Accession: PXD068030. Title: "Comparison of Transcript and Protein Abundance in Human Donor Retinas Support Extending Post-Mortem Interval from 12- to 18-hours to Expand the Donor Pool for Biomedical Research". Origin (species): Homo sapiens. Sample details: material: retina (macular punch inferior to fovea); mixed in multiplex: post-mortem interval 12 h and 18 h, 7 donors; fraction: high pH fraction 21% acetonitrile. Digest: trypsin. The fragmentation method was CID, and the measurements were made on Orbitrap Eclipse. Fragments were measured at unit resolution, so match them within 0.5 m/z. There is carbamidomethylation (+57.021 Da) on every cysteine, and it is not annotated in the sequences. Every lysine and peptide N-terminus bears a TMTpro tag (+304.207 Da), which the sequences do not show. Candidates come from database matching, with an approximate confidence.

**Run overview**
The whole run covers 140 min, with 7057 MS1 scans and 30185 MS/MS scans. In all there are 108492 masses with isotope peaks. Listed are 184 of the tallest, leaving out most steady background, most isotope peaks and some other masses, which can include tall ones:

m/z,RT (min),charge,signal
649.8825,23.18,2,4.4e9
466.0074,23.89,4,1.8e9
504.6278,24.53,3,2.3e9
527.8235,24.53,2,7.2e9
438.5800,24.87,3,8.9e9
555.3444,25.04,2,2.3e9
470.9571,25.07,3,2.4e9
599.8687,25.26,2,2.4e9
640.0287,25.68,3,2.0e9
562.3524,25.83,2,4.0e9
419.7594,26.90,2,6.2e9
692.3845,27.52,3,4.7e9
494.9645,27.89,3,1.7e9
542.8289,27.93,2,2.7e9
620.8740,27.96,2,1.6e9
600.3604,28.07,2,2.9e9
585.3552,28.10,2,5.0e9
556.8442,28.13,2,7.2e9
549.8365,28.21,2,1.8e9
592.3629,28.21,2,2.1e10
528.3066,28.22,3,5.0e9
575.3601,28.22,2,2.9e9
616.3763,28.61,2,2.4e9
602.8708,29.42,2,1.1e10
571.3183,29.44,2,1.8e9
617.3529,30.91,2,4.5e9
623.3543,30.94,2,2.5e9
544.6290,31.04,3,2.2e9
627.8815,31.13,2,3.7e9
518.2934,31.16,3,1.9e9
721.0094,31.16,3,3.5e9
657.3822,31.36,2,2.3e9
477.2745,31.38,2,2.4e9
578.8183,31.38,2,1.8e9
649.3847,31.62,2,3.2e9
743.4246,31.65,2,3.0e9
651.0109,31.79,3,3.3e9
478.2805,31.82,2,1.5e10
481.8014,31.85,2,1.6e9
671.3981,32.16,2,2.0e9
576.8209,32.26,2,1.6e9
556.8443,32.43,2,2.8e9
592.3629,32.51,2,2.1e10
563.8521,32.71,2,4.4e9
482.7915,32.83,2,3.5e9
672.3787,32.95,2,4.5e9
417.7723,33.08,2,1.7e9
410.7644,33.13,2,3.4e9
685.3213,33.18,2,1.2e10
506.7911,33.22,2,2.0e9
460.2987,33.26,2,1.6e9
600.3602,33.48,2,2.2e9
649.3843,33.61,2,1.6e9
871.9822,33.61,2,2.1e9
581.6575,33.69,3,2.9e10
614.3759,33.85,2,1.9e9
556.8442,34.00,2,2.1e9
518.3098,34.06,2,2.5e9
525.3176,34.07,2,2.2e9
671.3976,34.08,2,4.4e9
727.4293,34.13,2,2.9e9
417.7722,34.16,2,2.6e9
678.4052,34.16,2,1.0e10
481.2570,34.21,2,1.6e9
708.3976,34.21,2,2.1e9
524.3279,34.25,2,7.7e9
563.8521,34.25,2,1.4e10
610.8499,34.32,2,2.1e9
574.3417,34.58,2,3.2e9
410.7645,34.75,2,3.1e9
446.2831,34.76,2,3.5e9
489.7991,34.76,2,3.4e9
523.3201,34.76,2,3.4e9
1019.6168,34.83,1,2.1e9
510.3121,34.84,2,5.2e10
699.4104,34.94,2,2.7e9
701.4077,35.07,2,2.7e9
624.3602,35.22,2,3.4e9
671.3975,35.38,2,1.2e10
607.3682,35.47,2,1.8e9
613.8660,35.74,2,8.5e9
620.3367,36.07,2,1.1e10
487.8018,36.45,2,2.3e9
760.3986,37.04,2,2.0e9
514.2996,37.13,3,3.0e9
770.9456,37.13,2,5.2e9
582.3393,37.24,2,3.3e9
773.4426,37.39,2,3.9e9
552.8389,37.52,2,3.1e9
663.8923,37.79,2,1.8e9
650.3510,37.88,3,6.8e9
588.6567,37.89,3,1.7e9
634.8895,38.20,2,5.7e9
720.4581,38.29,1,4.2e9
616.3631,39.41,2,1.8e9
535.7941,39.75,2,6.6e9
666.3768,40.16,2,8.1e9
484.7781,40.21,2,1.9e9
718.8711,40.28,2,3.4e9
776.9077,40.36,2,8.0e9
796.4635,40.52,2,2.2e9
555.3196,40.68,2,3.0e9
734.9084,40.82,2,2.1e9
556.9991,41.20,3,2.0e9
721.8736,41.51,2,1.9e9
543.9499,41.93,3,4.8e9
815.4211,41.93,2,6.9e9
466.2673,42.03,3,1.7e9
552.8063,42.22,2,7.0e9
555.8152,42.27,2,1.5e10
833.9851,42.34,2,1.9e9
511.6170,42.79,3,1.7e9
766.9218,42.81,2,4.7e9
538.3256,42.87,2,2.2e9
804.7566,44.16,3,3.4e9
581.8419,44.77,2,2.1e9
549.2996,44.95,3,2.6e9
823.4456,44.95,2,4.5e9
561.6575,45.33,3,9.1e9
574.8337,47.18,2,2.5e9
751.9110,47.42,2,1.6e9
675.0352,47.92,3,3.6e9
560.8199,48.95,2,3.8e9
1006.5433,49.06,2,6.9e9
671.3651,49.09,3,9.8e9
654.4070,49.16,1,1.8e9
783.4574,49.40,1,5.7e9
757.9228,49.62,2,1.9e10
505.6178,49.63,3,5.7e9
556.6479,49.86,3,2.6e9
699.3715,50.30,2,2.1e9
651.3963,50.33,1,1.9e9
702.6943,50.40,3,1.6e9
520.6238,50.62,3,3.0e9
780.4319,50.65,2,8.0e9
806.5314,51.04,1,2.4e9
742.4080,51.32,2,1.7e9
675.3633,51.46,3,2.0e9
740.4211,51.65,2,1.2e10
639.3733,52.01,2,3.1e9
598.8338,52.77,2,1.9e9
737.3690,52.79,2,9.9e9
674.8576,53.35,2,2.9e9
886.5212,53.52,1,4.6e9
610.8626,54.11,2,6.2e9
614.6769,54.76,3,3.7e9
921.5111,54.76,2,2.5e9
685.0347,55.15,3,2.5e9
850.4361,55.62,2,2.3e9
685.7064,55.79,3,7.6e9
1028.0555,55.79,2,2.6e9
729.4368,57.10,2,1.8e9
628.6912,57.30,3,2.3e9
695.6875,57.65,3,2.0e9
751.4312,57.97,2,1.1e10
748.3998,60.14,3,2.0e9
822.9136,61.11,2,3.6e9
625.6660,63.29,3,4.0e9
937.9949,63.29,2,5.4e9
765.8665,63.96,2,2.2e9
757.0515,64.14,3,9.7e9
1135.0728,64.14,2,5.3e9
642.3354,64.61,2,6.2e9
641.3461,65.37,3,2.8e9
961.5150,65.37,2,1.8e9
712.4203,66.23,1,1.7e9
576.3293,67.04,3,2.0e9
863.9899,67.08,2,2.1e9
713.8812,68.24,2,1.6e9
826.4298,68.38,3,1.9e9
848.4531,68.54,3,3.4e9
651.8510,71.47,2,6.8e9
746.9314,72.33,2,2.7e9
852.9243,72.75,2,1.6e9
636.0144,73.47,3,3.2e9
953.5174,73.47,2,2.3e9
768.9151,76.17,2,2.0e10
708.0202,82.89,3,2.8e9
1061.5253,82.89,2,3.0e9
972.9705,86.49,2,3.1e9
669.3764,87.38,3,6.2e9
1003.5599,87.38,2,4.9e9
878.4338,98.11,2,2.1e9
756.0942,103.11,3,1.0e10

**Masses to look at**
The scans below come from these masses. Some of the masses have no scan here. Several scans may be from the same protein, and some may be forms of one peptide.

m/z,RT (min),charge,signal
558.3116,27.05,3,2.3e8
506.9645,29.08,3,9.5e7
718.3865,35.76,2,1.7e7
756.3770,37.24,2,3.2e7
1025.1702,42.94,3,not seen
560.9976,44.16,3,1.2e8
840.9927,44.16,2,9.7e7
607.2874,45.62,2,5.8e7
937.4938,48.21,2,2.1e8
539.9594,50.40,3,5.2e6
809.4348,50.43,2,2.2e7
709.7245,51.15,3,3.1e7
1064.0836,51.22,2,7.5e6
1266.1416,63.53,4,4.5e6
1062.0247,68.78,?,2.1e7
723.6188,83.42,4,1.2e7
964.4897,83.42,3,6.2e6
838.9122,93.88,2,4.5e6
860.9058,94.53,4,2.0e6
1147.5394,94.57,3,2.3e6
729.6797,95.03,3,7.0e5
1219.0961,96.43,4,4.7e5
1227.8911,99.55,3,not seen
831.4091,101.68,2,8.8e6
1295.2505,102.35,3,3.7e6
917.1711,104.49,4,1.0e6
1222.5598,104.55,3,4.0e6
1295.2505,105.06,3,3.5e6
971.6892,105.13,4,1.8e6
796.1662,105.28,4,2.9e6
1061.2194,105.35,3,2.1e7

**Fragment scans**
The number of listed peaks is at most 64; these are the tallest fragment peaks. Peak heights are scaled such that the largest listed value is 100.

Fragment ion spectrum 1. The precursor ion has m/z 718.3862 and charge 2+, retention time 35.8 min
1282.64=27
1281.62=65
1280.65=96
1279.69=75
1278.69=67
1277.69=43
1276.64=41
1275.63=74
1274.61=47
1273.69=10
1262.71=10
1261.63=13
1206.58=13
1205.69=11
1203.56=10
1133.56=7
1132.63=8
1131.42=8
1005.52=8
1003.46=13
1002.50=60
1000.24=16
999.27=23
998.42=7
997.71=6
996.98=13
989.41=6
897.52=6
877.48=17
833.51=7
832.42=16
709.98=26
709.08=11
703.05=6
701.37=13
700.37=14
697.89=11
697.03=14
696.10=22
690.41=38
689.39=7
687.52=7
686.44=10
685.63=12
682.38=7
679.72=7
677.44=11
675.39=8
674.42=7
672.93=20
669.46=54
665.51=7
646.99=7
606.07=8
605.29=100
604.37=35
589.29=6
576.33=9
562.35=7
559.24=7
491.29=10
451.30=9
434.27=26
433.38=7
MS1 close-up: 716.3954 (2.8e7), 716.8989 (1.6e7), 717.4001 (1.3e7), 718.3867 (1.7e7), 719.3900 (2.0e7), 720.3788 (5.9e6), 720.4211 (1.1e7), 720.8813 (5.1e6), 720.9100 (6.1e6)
Candidate: EGLLCQQQR 90%
Explained peaks:
y4 559.24
y6 832.42
y8 1002.50
b1 434.27
b2 491.29
b3 604.37
b5 877.48
b6 1005.52
b7 1133.56
b8 1261.63
a3 576.33
a4 689.39
y6 isotope 833.51
y8 isotope 1003.46
b8 isotope 1262.71

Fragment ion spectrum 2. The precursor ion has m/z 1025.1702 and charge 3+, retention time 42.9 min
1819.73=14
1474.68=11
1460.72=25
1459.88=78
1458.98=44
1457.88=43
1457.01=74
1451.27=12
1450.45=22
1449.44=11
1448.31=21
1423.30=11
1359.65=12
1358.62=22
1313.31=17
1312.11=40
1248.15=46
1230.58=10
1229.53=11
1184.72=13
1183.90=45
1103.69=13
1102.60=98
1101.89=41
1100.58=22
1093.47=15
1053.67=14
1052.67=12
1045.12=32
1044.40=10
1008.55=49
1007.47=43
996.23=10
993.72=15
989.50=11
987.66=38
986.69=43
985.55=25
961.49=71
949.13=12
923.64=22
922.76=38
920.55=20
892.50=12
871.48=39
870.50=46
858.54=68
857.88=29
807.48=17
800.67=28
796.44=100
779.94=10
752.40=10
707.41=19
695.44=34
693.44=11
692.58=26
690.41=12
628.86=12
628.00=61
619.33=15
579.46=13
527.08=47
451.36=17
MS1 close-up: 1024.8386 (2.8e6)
Candidate: KSLDSDESEDEEDDYQQK via the M+1 peak 99%
Explained peaks:
y1 451.36
y2 579.46
y3 707.41
y4 870.50
y5 985.55
y6 1100.58
y7 1229.53
y8 1358.62
b4 1052.67
b4 2+ 527.08
b6 2+ 628.00
b7 2+ 692.58
b9 2+ 800.67
b10 2+ 857.88
b11 2+ 922.76
b12 2+ 986.69
b13 2+ 1044.40
b14 2+ 1101.89
b15 2+ 1183.90
y3-NH3 690.41
b2-NH3 807.48
b3-NH3 920.55
a2 796.44
b14-NH3 2+ or b14-H2O 2+ 1093.47
y7 isotope 1230.58
y8 isotope 1359.65

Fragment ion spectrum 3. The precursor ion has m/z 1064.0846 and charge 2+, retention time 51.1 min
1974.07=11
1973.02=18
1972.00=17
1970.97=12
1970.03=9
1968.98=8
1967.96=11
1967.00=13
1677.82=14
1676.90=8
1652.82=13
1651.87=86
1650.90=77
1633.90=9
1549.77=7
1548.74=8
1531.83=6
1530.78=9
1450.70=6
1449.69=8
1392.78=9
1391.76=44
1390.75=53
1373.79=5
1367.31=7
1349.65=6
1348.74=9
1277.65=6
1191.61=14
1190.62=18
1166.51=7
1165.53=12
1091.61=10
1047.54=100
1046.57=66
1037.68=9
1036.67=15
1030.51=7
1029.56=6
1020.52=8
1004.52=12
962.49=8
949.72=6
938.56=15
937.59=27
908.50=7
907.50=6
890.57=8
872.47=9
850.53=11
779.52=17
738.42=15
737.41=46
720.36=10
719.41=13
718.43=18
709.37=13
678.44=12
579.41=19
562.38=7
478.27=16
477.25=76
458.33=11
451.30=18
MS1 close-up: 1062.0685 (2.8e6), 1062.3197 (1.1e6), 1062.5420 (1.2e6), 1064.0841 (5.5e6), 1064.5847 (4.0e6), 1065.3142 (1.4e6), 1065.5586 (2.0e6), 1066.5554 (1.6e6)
Candidate: GDPYPQEVSATVQK 99%
Explained peaks:
y1 451.30
y2 579.41
y3 678.44
y4 779.52
y5 850.53
y6 937.59
y7 1036.67
y10 1390.75
y12 1650.90
b2 477.25
b4 737.41
b6 962.49
b7 1091.61
b8 1190.62
b9 1277.65
b10 1348.74
b11 1449.69
b12 1548.74
b13 1676.90
y2-NH3 562.38
y10-NH3 1373.79
y12-NH3 1633.90
b12-H2O 1530.78
a4 709.37
b2 isotope 478.27
b4 isotope 738.42
y6 isotope 938.56
y7 isotope 1037.68
b8 isotope 1191.61
b10 isotope 1349.65
y10 isotope 1391.76
b11 isotope 1450.70
b12 isotope 1549.77
y12 isotope 1651.87

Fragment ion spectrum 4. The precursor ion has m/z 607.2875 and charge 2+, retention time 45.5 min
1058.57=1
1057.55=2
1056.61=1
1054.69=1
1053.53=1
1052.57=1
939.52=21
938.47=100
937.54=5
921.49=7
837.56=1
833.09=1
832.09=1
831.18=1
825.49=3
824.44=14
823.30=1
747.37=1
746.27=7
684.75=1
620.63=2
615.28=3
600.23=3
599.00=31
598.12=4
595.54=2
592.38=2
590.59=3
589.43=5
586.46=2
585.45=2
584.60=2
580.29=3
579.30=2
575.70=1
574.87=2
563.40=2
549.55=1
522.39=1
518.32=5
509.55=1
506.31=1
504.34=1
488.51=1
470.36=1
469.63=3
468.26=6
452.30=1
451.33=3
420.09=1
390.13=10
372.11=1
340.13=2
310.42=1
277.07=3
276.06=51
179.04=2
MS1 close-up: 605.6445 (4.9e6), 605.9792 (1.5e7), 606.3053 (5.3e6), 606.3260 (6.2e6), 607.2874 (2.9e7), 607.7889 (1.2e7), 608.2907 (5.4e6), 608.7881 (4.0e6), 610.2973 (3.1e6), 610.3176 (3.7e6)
Candidate: YMPQNPC 99%
Explained peaks:
y2 276.06
y3 390.13
y4 518.32
y5 615.28
y6 746.27
b1 468.26
b4 824.44
b5 938.47
b5-NH3 921.49
y6 isotope 747.37
b4 isotope 825.49
b5 isotope 939.52

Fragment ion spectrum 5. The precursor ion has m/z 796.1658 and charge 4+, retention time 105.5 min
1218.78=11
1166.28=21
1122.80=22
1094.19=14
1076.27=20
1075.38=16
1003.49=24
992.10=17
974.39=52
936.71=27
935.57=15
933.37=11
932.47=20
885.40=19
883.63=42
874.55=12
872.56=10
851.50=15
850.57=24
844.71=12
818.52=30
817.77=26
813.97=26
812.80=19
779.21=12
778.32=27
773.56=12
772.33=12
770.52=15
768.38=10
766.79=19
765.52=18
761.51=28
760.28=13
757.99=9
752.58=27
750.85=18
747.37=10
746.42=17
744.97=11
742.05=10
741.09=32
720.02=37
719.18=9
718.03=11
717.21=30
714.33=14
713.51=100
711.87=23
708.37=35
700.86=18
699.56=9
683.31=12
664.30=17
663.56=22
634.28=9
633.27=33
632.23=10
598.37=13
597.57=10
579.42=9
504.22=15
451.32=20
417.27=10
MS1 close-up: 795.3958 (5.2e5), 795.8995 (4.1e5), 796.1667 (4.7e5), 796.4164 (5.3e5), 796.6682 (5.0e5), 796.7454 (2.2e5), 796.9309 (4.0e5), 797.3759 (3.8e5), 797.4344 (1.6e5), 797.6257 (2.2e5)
Candidate: SVTTSASGSENLTLIQQEVDALEELSR 90%
Explained peaks:
y4 504.22
y5 633.27
y6 746.42
y8 932.47
y13 2+ 765.52
y15 2+ 872.56
y19 2+ 1094.19
y20 2+ 1122.80
y21 2+ 1166.28
b12 2+ 720.02
b13 2+ 770.52
b15 2+ 883.63
b18 2+ 1076.27
b21 2+ 1218.78
y5 isotope 634.28
y6 isotope 747.37
y8 isotope 933.37

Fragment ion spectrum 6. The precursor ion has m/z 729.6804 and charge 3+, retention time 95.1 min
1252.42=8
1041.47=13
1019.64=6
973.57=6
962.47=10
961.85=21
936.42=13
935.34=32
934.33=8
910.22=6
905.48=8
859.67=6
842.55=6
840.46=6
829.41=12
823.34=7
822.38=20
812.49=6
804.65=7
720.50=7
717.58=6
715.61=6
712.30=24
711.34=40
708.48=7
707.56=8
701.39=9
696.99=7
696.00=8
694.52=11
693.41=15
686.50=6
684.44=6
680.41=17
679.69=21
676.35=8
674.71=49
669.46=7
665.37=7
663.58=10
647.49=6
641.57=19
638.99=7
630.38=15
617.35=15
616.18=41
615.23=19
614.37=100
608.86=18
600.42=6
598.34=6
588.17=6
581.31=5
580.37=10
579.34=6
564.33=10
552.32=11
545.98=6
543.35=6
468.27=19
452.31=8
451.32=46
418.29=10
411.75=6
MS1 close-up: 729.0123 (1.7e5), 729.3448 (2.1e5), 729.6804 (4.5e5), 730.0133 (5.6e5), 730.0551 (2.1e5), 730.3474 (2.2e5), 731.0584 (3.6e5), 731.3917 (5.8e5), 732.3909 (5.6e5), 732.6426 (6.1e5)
Candidate: CVEELPEWNFDGSSTL 90%
Explained peaks:
y6 579.34
y8 840.46
y11 1252.42
b2 564.33
b3 693.41
b4 822.38
b5 935.34
b5 2+ 468.27
b8 2+ 674.71
b5 isotope 936.42

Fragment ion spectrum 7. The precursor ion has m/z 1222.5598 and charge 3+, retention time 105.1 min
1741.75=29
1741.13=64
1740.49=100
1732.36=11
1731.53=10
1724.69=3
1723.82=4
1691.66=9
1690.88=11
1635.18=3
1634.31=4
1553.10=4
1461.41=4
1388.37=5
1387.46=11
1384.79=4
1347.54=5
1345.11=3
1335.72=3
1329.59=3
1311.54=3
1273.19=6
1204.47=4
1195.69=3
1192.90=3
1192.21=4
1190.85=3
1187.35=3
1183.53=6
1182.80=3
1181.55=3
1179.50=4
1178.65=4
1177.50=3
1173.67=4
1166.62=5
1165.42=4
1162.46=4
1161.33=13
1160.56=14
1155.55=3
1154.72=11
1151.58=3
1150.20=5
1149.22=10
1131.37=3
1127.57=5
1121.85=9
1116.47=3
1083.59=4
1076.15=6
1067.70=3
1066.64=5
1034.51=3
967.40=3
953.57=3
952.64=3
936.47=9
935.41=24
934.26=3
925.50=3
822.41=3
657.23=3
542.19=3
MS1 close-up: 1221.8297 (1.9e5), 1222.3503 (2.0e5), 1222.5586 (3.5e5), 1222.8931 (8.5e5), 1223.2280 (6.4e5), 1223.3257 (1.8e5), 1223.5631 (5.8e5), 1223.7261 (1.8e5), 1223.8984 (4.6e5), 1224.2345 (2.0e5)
Candidate: CVEELPEWNFDGSSTLQSEGSNSDMYLVPA 60%
Explained peaks:
b4 822.41
b5 935.41
b8 1347.54
b11 1723.82
b17 2+ 1149.22
b26 2+ 1634.31
b27 2+ 1690.88
b28 2+ 1740.49
b28-H2O 2+ 1731.53
b5 isotope 936.47
b11 isotope 1724.69

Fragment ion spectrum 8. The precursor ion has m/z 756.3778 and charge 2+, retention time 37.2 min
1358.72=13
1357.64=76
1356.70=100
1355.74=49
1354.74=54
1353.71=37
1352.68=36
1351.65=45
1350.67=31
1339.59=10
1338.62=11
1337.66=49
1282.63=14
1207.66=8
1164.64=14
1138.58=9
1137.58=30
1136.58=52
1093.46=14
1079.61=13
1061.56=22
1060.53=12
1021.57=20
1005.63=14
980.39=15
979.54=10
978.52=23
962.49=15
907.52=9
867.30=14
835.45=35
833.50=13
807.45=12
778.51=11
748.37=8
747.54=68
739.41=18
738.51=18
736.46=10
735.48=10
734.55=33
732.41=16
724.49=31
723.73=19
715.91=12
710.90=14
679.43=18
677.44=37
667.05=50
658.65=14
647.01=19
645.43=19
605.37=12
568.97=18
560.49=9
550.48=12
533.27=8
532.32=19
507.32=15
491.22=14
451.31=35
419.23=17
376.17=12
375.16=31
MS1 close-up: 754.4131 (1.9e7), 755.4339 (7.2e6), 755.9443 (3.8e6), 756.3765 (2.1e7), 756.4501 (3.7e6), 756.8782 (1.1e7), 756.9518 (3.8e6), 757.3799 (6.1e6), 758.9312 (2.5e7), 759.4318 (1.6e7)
Candidate: NLLSCENSDR 90%
Explained peaks:
y4 491.22
y7 867.30
y8 980.39
y9 1093.46
b1 419.23
b2 532.32
b3 645.43
b4 732.41
b6 1021.57
b9 1337.66
y8-H2O 962.49
precursor-H2O 2+ 747.54
b2 isotope 533.27
b9 isotope 1338.62

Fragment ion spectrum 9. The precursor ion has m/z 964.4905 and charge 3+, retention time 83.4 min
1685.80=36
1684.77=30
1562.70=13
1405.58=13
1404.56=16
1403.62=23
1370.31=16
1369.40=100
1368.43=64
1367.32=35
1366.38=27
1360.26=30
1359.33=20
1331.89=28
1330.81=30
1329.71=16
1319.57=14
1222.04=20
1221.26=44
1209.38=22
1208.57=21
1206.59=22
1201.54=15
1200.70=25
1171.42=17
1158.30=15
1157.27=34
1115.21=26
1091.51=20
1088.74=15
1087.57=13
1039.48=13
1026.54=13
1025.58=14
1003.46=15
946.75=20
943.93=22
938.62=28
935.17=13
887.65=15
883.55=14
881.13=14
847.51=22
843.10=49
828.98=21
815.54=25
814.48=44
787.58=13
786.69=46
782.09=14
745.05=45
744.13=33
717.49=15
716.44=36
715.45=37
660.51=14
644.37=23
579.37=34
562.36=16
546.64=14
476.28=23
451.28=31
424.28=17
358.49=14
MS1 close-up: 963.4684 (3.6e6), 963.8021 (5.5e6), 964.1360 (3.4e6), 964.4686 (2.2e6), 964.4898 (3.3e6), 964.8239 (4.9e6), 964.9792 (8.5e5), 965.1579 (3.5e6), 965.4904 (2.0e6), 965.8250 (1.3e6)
Candidate: GNPAAVCLLENELDEDMHQK 99%
Explained peaks:
y1 451.28
y2 579.37
y3 716.44
y4 847.51
y4 2+ 424.28
y6 1091.51
y7 1206.59
y8 1319.57
y8 2+ 660.51
y10 1562.70
y10 2+ 782.09
y14 2+ 1039.48
y18 2+ 1208.57
b2 476.28
b4 644.37
b5 715.45
b6 814.48
b8 1087.57
b9 1200.70
b10 1329.71
b12 2+ 786.69
b13 1685.80
b17 2+ 1088.74
b18 2+ 1157.27
b19 2+ 1221.26
y2-NH3 562.36
y3 isotope 717.49
b6 isotope 815.54
b9 isotope 1201.54

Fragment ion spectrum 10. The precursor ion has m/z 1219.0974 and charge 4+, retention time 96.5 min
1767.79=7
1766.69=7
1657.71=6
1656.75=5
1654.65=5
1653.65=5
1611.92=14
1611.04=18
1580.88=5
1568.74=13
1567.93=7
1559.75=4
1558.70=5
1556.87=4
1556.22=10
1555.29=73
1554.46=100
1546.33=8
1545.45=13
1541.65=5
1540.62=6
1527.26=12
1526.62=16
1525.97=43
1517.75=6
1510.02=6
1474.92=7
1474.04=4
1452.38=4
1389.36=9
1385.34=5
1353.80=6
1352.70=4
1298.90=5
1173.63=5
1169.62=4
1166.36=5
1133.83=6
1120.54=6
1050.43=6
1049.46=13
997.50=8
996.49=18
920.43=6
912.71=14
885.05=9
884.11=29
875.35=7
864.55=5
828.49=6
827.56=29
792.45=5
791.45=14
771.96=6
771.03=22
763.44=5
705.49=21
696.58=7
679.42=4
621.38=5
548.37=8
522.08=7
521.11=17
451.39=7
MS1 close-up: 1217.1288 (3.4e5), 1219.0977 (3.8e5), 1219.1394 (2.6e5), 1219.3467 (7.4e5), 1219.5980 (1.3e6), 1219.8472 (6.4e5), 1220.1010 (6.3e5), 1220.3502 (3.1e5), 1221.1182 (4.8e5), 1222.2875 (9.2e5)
Candidate: NTTGIEESTDGMILGPEDLSYQIYDVSGESNSAVSTEDLK 90%
Explained peaks:
y1 451.39
y3 679.42
y6 996.49
y7 2+ 548.37
y14 2+ 864.55
y19 2+ 1173.63
y21 2+ 1298.90
y25 2+ 1525.97
y26 2+ 1554.46
y27 2+ 1611.04
b3 621.38
b5 791.45
b6 920.43
b7 1049.46
b10 1352.70
b11 2+ 705.49
b12 1540.62
b12 2+ 771.03
b13 1653.65
b13 2+ 827.56
b14 1766.69
b14 2+ 884.11
b15 2+ 912.71
b23 2+ 1385.34
y26-H2O 2+ 1545.45
a5 763.44
y6 isotope 997.50
b7 isotope 1050.43
b12 isotope 1541.65
b13 isotope 1654.65
b14 isotope 1767.79

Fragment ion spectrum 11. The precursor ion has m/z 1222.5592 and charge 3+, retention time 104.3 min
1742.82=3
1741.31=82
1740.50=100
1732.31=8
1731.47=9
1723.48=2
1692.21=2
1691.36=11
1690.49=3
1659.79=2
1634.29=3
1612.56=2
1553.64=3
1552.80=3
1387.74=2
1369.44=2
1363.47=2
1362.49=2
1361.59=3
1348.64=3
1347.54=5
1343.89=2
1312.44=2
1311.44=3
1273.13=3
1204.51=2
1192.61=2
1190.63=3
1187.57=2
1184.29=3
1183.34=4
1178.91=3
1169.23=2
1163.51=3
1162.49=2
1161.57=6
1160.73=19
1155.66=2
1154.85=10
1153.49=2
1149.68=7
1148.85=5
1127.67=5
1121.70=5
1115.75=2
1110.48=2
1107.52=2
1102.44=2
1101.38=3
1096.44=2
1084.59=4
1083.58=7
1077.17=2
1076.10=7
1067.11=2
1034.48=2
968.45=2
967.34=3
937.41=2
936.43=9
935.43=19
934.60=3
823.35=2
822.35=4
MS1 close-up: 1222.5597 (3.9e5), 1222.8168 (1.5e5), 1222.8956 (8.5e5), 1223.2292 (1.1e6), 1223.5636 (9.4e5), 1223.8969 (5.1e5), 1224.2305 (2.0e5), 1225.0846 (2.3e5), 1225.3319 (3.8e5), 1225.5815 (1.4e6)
Candidate: CVEELPEWNFDGSSTLQSEGSNSDMYLVPA 90%
Explained peaks:
y11 1153.49
y13 1369.44
b4 822.35
b5 935.43
b8 1347.54
b25 2+ 1552.80
b26 2+ 1634.29
b28 2+ 1740.50
b28-H2O 2+ 1731.47
b4 isotope 823.35
b5 isotope 936.43
b8 isotope 1348.64

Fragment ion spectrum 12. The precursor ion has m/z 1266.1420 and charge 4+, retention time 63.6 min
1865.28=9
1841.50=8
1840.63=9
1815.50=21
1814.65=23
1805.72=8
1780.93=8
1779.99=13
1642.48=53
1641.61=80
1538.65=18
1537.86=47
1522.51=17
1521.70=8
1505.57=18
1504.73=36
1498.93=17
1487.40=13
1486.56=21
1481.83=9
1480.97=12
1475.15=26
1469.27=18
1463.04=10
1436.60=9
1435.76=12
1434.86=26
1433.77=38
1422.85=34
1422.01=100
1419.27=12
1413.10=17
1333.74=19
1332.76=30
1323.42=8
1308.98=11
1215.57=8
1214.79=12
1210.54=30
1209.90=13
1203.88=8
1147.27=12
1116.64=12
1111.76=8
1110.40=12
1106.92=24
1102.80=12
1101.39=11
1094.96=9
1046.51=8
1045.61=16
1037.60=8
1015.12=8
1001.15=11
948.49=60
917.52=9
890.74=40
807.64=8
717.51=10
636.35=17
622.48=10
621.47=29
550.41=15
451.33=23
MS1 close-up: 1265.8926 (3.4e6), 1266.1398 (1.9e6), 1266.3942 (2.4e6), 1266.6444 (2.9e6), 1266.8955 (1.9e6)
Candidate: APYPALQASETPEETEAEPESTSEKPSDVNTEETSVAVK via the M+1 peak 85%
Explained peaks:
y1 451.33
y2 550.41
y3 621.47
y5 807.64
y7 1037.60
y11 1480.97
y14 1779.99
y14 2+ 890.74
y15 2+ 1106.92
y19 2+ 1308.98
y21 2+ 1422.01
y21 3+ 948.49
y22 2+ 1486.56
y23 2+ 1521.70
y23 3+ 1015.12
y28 2+ 1814.65
y29 2+ 1865.28
b3 636.35
b6 917.52
b7 1045.61
b8 1116.64
b10 1332.76
b11 1433.77
b11 2+ 717.51
b25 2+ 1641.61
b29 2+ 1840.63
y3 isotope 622.48
b7 isotope 1046.51
b10 isotope 1333.74
b11 isotope 1434.86
y11 isotope 1481.83
y14 isotope 1780.93

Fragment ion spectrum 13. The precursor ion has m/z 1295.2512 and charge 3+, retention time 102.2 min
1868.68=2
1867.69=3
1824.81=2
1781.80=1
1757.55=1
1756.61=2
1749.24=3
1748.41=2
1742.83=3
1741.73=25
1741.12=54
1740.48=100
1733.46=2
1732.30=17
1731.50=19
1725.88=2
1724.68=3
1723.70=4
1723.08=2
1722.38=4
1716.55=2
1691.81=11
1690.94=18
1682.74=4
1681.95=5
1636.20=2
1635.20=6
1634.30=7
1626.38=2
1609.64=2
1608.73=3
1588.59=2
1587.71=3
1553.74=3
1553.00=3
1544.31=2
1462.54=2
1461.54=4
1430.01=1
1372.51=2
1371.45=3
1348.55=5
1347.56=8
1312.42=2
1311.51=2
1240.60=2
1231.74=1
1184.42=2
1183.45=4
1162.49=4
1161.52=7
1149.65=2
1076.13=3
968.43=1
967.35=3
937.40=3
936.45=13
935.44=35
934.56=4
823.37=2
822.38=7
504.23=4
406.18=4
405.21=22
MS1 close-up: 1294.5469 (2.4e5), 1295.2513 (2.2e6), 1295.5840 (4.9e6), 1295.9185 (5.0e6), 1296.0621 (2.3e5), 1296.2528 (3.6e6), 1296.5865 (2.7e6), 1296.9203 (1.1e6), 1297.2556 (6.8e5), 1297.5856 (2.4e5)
Against scan 11, this peptide measures about 218.08 Da heavier. Recurring here: scan 11's b4, b5, b8, b26 2+ and b28 2+. Shifted by that mass: that scan's y11 to 1371.45 (y13 here), y13 to 1587.71 (y15 here).
Candidate: CVEELPEWNFDGSSTLQSEGSNSDMYLVPAAM[+15.9949] 80%; alternatively CVEELPEWNFDGSSTLQSEGSNSDMYLVP[+15.9949]AAM 5%
The peaks do not settle the modification site.
Explained peaks, taking the likeliest candidate:
y4 405.21
y5 504.23
y13 1371.45
y15 1587.71
b4 822.38
b5 935.44
b7 1161.52
b8 1347.56
b9 1461.54
b10 1608.73
b11 1723.70
b13 1867.69
b26 2+ 1634.30
b27 2+ 1690.94
b28 2+ 1740.48
b30 2+ 1824.81
b16-H2O 2+ 1076.13
b18-H2O 2+ 1183.45
b28-H2O 2+ 1731.50
y4 isotope 406.18
b4 isotope 823.37
b5 isotope 936.45
b7 isotope 1162.49
b8 isotope 1348.55
y13 isotope 1372.51
b9 isotope 1462.54
y15 isotope 1588.59
b10 isotope 1609.64
b11 isotope 1724.68
b13 isotope 1868.68

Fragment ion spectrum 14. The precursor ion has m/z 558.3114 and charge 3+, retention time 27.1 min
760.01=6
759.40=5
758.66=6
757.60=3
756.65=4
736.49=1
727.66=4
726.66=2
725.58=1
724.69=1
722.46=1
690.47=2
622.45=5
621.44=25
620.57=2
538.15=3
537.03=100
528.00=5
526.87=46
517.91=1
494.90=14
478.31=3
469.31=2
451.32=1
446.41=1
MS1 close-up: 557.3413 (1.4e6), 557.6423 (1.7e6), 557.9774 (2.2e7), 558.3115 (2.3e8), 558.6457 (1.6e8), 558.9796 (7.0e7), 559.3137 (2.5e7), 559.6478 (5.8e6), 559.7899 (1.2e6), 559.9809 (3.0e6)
Candidate: AM[+15.9949]REEN[+0.9840]GLK 40%
Explained peaks:
y3 621.44
b5 2+ 469.31
b6 2+ 526.87
y3 isotope 622.45

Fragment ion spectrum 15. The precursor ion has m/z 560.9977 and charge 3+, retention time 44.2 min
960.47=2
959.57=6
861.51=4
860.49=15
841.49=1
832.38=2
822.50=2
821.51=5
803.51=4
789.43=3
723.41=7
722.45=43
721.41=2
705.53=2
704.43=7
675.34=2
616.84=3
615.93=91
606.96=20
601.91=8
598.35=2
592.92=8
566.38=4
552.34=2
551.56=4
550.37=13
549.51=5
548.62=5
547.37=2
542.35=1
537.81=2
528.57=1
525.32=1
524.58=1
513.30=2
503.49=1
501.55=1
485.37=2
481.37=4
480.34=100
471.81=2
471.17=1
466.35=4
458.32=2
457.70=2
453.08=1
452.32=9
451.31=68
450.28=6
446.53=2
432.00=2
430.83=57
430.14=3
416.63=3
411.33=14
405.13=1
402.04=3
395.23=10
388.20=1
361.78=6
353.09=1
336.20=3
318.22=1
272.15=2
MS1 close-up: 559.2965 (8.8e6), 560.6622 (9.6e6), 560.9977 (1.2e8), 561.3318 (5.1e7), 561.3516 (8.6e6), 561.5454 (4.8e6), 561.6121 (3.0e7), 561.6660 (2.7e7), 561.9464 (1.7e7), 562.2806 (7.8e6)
Candidate: EIQNAVN[+0.9840]GVK 99%
Explained peaks:
y1 451.31
y2 550.37
y4 722.45
y4 2+ 361.78
y5 821.51
y5 2+ 411.33
b3 675.34
b4 789.43
b4 2+ 395.23
b5 860.49
b5 2+ 430.83
b6 959.57
b6 2+ 480.34
b8 2+ 566.38
b9 2+ 615.93
y4-H2O 704.43
b9-H2O 2+ 606.96
y1 isotope 452.32
y2 isotope 551.56
y4-H2O isotope 705.53
y4 isotope 723.41
y5 isotope 822.50
b5 isotope 861.51
b6 isotope 960.47

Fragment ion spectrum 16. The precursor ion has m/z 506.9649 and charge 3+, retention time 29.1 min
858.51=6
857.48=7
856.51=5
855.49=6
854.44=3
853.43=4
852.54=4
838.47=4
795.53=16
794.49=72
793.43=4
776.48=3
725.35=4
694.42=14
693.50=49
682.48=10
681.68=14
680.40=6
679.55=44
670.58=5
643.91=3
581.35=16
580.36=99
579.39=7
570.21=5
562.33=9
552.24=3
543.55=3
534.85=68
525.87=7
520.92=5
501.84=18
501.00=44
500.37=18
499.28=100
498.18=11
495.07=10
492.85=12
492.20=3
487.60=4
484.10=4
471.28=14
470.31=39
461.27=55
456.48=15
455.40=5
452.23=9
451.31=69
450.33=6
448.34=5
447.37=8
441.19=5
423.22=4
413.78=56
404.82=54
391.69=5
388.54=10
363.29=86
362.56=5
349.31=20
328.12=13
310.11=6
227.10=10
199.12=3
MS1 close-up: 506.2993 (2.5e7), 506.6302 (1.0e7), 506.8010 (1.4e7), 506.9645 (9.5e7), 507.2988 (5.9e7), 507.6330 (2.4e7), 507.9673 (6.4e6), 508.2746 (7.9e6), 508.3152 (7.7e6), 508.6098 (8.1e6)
Candidate: GHPETLEK 99%
Explained peaks:
y1 451.31
y2 580.36
y3 693.50
y4 794.49
b2 499.28
b4 725.35
b4 2+ 363.29
b5 2+ 413.78
b6 2+ 470.31
b7 2+ 534.85
y2-H2O 562.33
y4-H2O 776.48
b5-H2O 2+ 404.82
b6-H2O 2+ 461.27
precursor-H2O 3+ 501.00
y1 isotope 452.23
b2 isotope 500.37
y2 isotope 581.35
y3 isotope 694.42
y4 isotope 795.53

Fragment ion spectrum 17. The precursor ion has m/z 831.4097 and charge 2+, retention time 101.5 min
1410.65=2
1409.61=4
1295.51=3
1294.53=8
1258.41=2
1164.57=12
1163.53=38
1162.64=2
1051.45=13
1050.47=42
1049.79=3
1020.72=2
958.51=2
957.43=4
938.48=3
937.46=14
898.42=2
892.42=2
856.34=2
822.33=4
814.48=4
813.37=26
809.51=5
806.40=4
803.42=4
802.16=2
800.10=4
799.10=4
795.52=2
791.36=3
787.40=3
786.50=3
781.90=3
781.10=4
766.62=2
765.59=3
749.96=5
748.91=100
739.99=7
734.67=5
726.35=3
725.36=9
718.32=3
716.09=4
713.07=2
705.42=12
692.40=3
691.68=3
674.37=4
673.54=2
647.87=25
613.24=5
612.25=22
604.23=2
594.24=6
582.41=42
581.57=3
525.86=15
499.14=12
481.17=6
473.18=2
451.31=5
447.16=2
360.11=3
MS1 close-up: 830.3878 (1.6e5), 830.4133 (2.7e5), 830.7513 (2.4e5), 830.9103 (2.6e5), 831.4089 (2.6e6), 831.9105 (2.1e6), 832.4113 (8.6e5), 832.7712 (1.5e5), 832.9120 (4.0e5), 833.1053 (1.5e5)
Candidate: VDGETMIIMDSF 99%
Explained peaks:
y4 499.14
y5 612.25
y6 725.36
y7 856.34
y8 957.43
y11 1258.41
b4 705.42
b5 806.40
b6 937.46
b7 1050.47
b8 1163.53
b9 1294.53
b10 1409.61
y4-H2O 481.17
y5-H2O 594.24
precursor-H2O 2+ 822.33
y5 isotope 613.24
y6 isotope 726.35
b6 isotope 938.48
y8 isotope 958.51
b7 isotope 1051.45
b8 isotope 1164.57
b9 isotope 1295.51
b10 isotope 1410.65

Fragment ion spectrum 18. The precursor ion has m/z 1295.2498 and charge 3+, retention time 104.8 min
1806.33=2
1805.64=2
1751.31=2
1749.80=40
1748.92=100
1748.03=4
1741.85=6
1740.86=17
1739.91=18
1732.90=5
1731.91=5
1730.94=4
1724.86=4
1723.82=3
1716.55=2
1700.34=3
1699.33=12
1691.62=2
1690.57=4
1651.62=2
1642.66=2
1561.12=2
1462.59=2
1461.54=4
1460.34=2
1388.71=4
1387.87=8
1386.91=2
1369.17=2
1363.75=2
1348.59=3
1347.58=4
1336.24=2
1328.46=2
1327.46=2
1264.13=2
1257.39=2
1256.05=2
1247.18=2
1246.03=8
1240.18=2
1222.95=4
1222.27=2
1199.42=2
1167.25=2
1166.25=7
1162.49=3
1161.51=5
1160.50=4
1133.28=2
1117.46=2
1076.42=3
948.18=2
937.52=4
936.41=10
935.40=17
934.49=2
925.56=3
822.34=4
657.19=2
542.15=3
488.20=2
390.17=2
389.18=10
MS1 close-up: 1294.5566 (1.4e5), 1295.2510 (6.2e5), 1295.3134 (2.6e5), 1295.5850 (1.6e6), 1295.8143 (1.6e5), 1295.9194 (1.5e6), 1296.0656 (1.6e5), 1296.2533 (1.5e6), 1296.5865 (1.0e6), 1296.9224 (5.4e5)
Compared with scan 11, the neutral mass is about 218.07 Da heavier. The peaks in common include that scan's b4, b5 and b8.
Candidate: CVEELPEWNFDGSSTLQSEGSNSDM[+15.9949]YLVPAAM 85%
Explained peaks:
y4 389.18
y5 488.20
b4 822.34
b5 935.40
b7 1161.51
b8 1347.58
b9 1461.54
b11 1723.82
b26 2+ 1642.66
y4 isotope 390.17
b5 isotope 936.41
b7 isotope 1162.49
b8 isotope 1348.59
b9 isotope 1462.59

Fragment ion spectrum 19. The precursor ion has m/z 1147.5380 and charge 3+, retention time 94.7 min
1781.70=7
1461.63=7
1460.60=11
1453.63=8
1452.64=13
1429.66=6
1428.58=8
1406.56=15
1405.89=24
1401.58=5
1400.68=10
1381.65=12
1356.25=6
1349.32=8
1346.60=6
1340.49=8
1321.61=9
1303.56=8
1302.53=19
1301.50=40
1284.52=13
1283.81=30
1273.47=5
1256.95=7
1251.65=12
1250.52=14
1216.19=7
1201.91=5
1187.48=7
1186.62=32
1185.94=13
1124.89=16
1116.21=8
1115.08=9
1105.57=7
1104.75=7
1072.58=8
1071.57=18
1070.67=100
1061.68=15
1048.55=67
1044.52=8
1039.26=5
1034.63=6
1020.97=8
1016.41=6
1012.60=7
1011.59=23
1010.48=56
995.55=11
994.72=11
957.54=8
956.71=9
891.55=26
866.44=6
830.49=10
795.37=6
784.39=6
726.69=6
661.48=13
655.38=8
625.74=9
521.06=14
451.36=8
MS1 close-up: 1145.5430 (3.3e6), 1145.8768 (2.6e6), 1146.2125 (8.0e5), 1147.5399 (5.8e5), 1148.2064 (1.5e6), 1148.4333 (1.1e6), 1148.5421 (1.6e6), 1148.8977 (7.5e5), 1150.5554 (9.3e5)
Candidate: ADEPIADYAAMDDVMQVCMPEEGFK 99%
Explained peaks:
y1 451.36
y3 655.38
y6 1010.48
y8 1301.50
y9 1400.68
y14 2+ 994.72
b7 1016.41
b9 1250.52
b9 2+ 625.74
b10 1321.61
b10 2+ 661.48
b11 1452.64
b14 1781.70
b14 2+ 891.55
b15 2+ 956.71
b16 2+ 1020.97
b17 2+ 1070.67
b19 2+ 1216.19
y8-NH3 1284.52
b17-H2O 2+ 1061.68
b5 or y11 2+ 830.49
y6 isotope 1011.59
b9 isotope 1251.65
y8 isotope 1302.53
y9 isotope 1401.58
b11 isotope 1453.63

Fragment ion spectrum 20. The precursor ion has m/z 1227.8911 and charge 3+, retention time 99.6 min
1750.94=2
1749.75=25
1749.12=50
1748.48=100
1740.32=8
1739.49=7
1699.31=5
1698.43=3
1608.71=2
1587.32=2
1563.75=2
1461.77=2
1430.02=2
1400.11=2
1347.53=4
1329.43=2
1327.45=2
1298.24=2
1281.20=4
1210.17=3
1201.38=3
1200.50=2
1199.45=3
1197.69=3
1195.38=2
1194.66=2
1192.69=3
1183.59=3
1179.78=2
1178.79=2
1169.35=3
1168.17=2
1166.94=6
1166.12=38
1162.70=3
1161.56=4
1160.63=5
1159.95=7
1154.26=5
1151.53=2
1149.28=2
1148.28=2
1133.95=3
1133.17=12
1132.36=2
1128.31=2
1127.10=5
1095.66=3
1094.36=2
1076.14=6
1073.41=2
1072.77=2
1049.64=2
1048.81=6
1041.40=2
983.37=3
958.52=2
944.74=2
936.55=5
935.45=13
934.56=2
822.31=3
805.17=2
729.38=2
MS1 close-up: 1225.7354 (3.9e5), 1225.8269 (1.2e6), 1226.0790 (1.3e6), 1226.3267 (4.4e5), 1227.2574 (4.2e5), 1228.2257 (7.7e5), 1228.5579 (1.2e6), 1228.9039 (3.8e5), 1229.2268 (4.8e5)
Relative to scan 11, the neutral mass is about 16.00 Da heavier. Recurring here: scan 11's b4, b5 and b8. Moved by the same mass, divided by the ion's charge: that scan's b28 2+ to 1748.48, y11 to 1169.35.
Candidate: CVEELPEWNFDGSSTLQSEGSNSDM[+15.9949]YLVPA 85%; alternatively CVEELPEWNFDGSSTLQSEGSNSDMYLVP[+15.9949]A 5%
The peaks do not settle the modification site.
Explained peaks, taking the likeliest candidate:
y11 1169.35
b4 822.31
b5 935.45
b8 1347.53
b9 1461.77
b18 2+ 1192.69
b28 2+ 1748.48
y11-H2O 1151.53
b5 isotope 936.55

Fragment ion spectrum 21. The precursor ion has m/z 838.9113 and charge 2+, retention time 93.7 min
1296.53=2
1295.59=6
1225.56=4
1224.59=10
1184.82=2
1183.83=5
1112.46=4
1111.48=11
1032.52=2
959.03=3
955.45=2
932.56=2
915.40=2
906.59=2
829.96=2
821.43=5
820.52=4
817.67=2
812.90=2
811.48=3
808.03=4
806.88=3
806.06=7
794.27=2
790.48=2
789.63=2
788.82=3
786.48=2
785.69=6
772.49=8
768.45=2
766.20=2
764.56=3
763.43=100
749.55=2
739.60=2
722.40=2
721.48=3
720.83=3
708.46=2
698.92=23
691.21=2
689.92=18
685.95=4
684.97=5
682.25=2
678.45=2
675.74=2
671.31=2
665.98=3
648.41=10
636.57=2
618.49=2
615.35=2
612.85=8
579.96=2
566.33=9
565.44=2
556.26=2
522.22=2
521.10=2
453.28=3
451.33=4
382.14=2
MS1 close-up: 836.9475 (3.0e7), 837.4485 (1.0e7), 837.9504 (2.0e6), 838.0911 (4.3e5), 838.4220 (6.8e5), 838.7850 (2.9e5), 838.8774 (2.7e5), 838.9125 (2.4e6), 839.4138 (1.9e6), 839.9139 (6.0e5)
Candidate: VCEDFGVIATFD 85%
Explained peaks:
y4 453.28
y5 566.33
b7 1111.48
b8 1224.59
b9 1295.59
precursor-H2O 2+ 829.96
b7 isotope 1112.46
b8 isotope 1225.56
b9 isotope 1296.53

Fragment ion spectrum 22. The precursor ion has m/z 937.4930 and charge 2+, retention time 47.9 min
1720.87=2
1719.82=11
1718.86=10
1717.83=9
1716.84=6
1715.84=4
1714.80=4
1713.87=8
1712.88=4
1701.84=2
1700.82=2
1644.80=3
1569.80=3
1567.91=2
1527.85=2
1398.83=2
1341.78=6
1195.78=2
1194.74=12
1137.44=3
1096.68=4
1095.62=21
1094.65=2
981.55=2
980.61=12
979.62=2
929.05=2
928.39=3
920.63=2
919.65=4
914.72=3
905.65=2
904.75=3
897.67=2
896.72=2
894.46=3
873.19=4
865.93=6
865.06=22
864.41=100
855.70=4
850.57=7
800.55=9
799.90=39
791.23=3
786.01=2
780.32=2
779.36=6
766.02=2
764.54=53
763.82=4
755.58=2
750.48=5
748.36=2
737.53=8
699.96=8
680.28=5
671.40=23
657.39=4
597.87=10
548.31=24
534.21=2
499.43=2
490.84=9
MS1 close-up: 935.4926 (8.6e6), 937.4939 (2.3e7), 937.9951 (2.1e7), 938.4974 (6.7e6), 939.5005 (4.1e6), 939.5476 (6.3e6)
Candidate: KQN[+0.9840]DVFGEAEQ 95%
Explained peaks:
y6 680.28
y7 779.36
y8 894.46
y10 1137.44
b1 737.53
b3 980.61
b4 1095.62
b5 1194.74
b5 2+ 597.87
b6 1341.78
b6 2+ 671.40
b7 1398.83
b7 2+ 699.96
b8 1527.85
b8 2+ 764.54
b9 2+ 799.90
b10 2+ 864.41
y7 isotope 780.32
b3 isotope 981.55
b4 isotope 1096.68
b5 isotope 1195.78

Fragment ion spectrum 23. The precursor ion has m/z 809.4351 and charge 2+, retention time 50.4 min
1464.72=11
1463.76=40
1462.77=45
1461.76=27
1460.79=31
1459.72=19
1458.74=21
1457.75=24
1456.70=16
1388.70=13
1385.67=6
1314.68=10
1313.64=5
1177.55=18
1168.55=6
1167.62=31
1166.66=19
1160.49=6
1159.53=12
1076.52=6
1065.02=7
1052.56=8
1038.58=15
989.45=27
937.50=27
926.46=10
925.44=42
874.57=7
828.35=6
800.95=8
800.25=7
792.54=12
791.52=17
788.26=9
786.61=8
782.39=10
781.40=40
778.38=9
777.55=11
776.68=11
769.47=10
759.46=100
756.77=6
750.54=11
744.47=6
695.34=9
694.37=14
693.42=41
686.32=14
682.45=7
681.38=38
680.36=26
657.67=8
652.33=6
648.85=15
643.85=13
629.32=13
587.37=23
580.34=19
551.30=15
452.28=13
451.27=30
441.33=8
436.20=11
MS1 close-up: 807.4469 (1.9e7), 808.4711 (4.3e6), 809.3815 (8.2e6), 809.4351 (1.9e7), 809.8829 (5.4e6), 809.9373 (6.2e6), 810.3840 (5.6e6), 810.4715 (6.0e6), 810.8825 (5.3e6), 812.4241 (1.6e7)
Candidate: FNDEDIEK 99%
Explained peaks:
y1 451.27
y2 580.34
y3 693.42
y5 937.50
y6 1052.56
y7 1166.66
b1 452.28
b3 681.38
b5 925.44
b6 1038.58
b7 1167.62
b3 isotope 682.45
y3 isotope 694.37
b5 isotope 926.46
b7 isotope 1168.55

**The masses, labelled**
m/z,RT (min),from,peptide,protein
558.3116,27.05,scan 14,AM[+15.9949]REEN[+0.9840]GLK (only a guess),"GLUL, if the peptide is right"
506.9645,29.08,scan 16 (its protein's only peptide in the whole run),GHPETLEK,MB (rests on one peptide)
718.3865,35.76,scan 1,EGLLCQQQR,USP48
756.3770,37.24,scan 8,NLLSCENSDR,GAD1
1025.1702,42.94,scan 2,KSLDSDESEDEEDDYQQK via the M+1 peak,PDAP1
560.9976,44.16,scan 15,EIQNAVN[+0.9840]GVK,CLU
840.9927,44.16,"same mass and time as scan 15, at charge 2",EIQNAVN[+0.9840]GVK,CLU
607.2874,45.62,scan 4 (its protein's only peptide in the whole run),YMPQNPC,RBBP4 (rests on one peptide)
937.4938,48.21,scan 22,KQN[+0.9840]DVFGEAEQ,GDI1
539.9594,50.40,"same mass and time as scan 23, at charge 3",FNDEDIEK,USP48
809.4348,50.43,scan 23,FNDEDIEK,USP48
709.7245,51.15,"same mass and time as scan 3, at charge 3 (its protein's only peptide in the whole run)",GDPYPQEVSATVQK,FECH (rests on one peptide)
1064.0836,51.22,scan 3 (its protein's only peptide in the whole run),GDPYPQEVSATVQK,FECH (rests on one peptide)
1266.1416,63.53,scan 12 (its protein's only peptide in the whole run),APYPALQASETPEETEAEPESTSEKPSDVNTEETSVAVK via the M+1 peak,DDHD2 (rests on one peptide)
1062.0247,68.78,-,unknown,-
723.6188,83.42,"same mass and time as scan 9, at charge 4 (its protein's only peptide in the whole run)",GNPAAVCLLENELDEDMHQK,PBLD (rests on one peptide)
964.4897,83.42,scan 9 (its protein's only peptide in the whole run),GNPAAVCLLENELDEDMHQK,PBLD (rests on one peptide)
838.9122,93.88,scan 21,VCEDFGVIATFD,GLUL
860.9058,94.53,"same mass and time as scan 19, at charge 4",ADEPIADYAAMDDVMQVCMPEEGFK,USP48
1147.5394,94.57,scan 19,ADEPIADYAAMDDVMQVCMPEEGFK,USP48
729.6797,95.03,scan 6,CVEELPEWNFDGSSTL,GLUL
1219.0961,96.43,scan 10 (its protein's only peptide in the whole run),NTTGIEESTDGMILGPEDLSYQIYDVSGESNSAVSTEDLK,LARP4 (rests on one peptide)
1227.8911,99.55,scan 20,CVEELPEWNFDGSSTLQSEGSNSDM[+15.9949]YLVPA (site uncertain),GLUL
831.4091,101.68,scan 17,VDGETMIIMDSF,COPS5
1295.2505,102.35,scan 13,CVEELPEWNFDGSSTLQSEGSNSDMYLVPAAM[+15.9949] (site uncertain),GLUL
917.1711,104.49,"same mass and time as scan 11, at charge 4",CVEELPEWNFDGSSTLQSEGSNSDMYLVPA,GLUL
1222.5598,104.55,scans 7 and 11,CVEELPEWNFDGSSTLQSEGSNSDMYLVPA,GLUL
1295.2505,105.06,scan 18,CVEELPEWNFDGSSTLQSEGSNSDM[+15.9949]YLVPAAM,GLUL
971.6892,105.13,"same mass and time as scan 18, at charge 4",CVEELPEWNFDGSSTLQSEGSNSDM[+15.9949]YLVPAAM,GLUL
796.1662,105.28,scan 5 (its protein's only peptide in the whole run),SVTTSASGSENLTLIQQEVDALEELSR,GPR89A (rests on one peptide)
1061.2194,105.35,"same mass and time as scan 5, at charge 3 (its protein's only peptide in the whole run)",SVTTSASGSENLTLIQQEVDALEELSR,GPR89A (rests on one peptide)

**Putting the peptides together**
- Scans 1, 19 and 23: 3 peptides of Ubiquitin carboxyl-terminal hydrolase 48 (USP48, Q86UV5). These scans cover residues 369-376, 846-854 and 1004-1028 of its 1035 residues.
- Scans 6, 11, 13, 18, 20 and 21: 4 peptides of Glutamine synthetase (GLUL, P15104). These scans cover residues 53-84 and 228-239 of its 373 residues. Scans 7 and 14 may belong here too.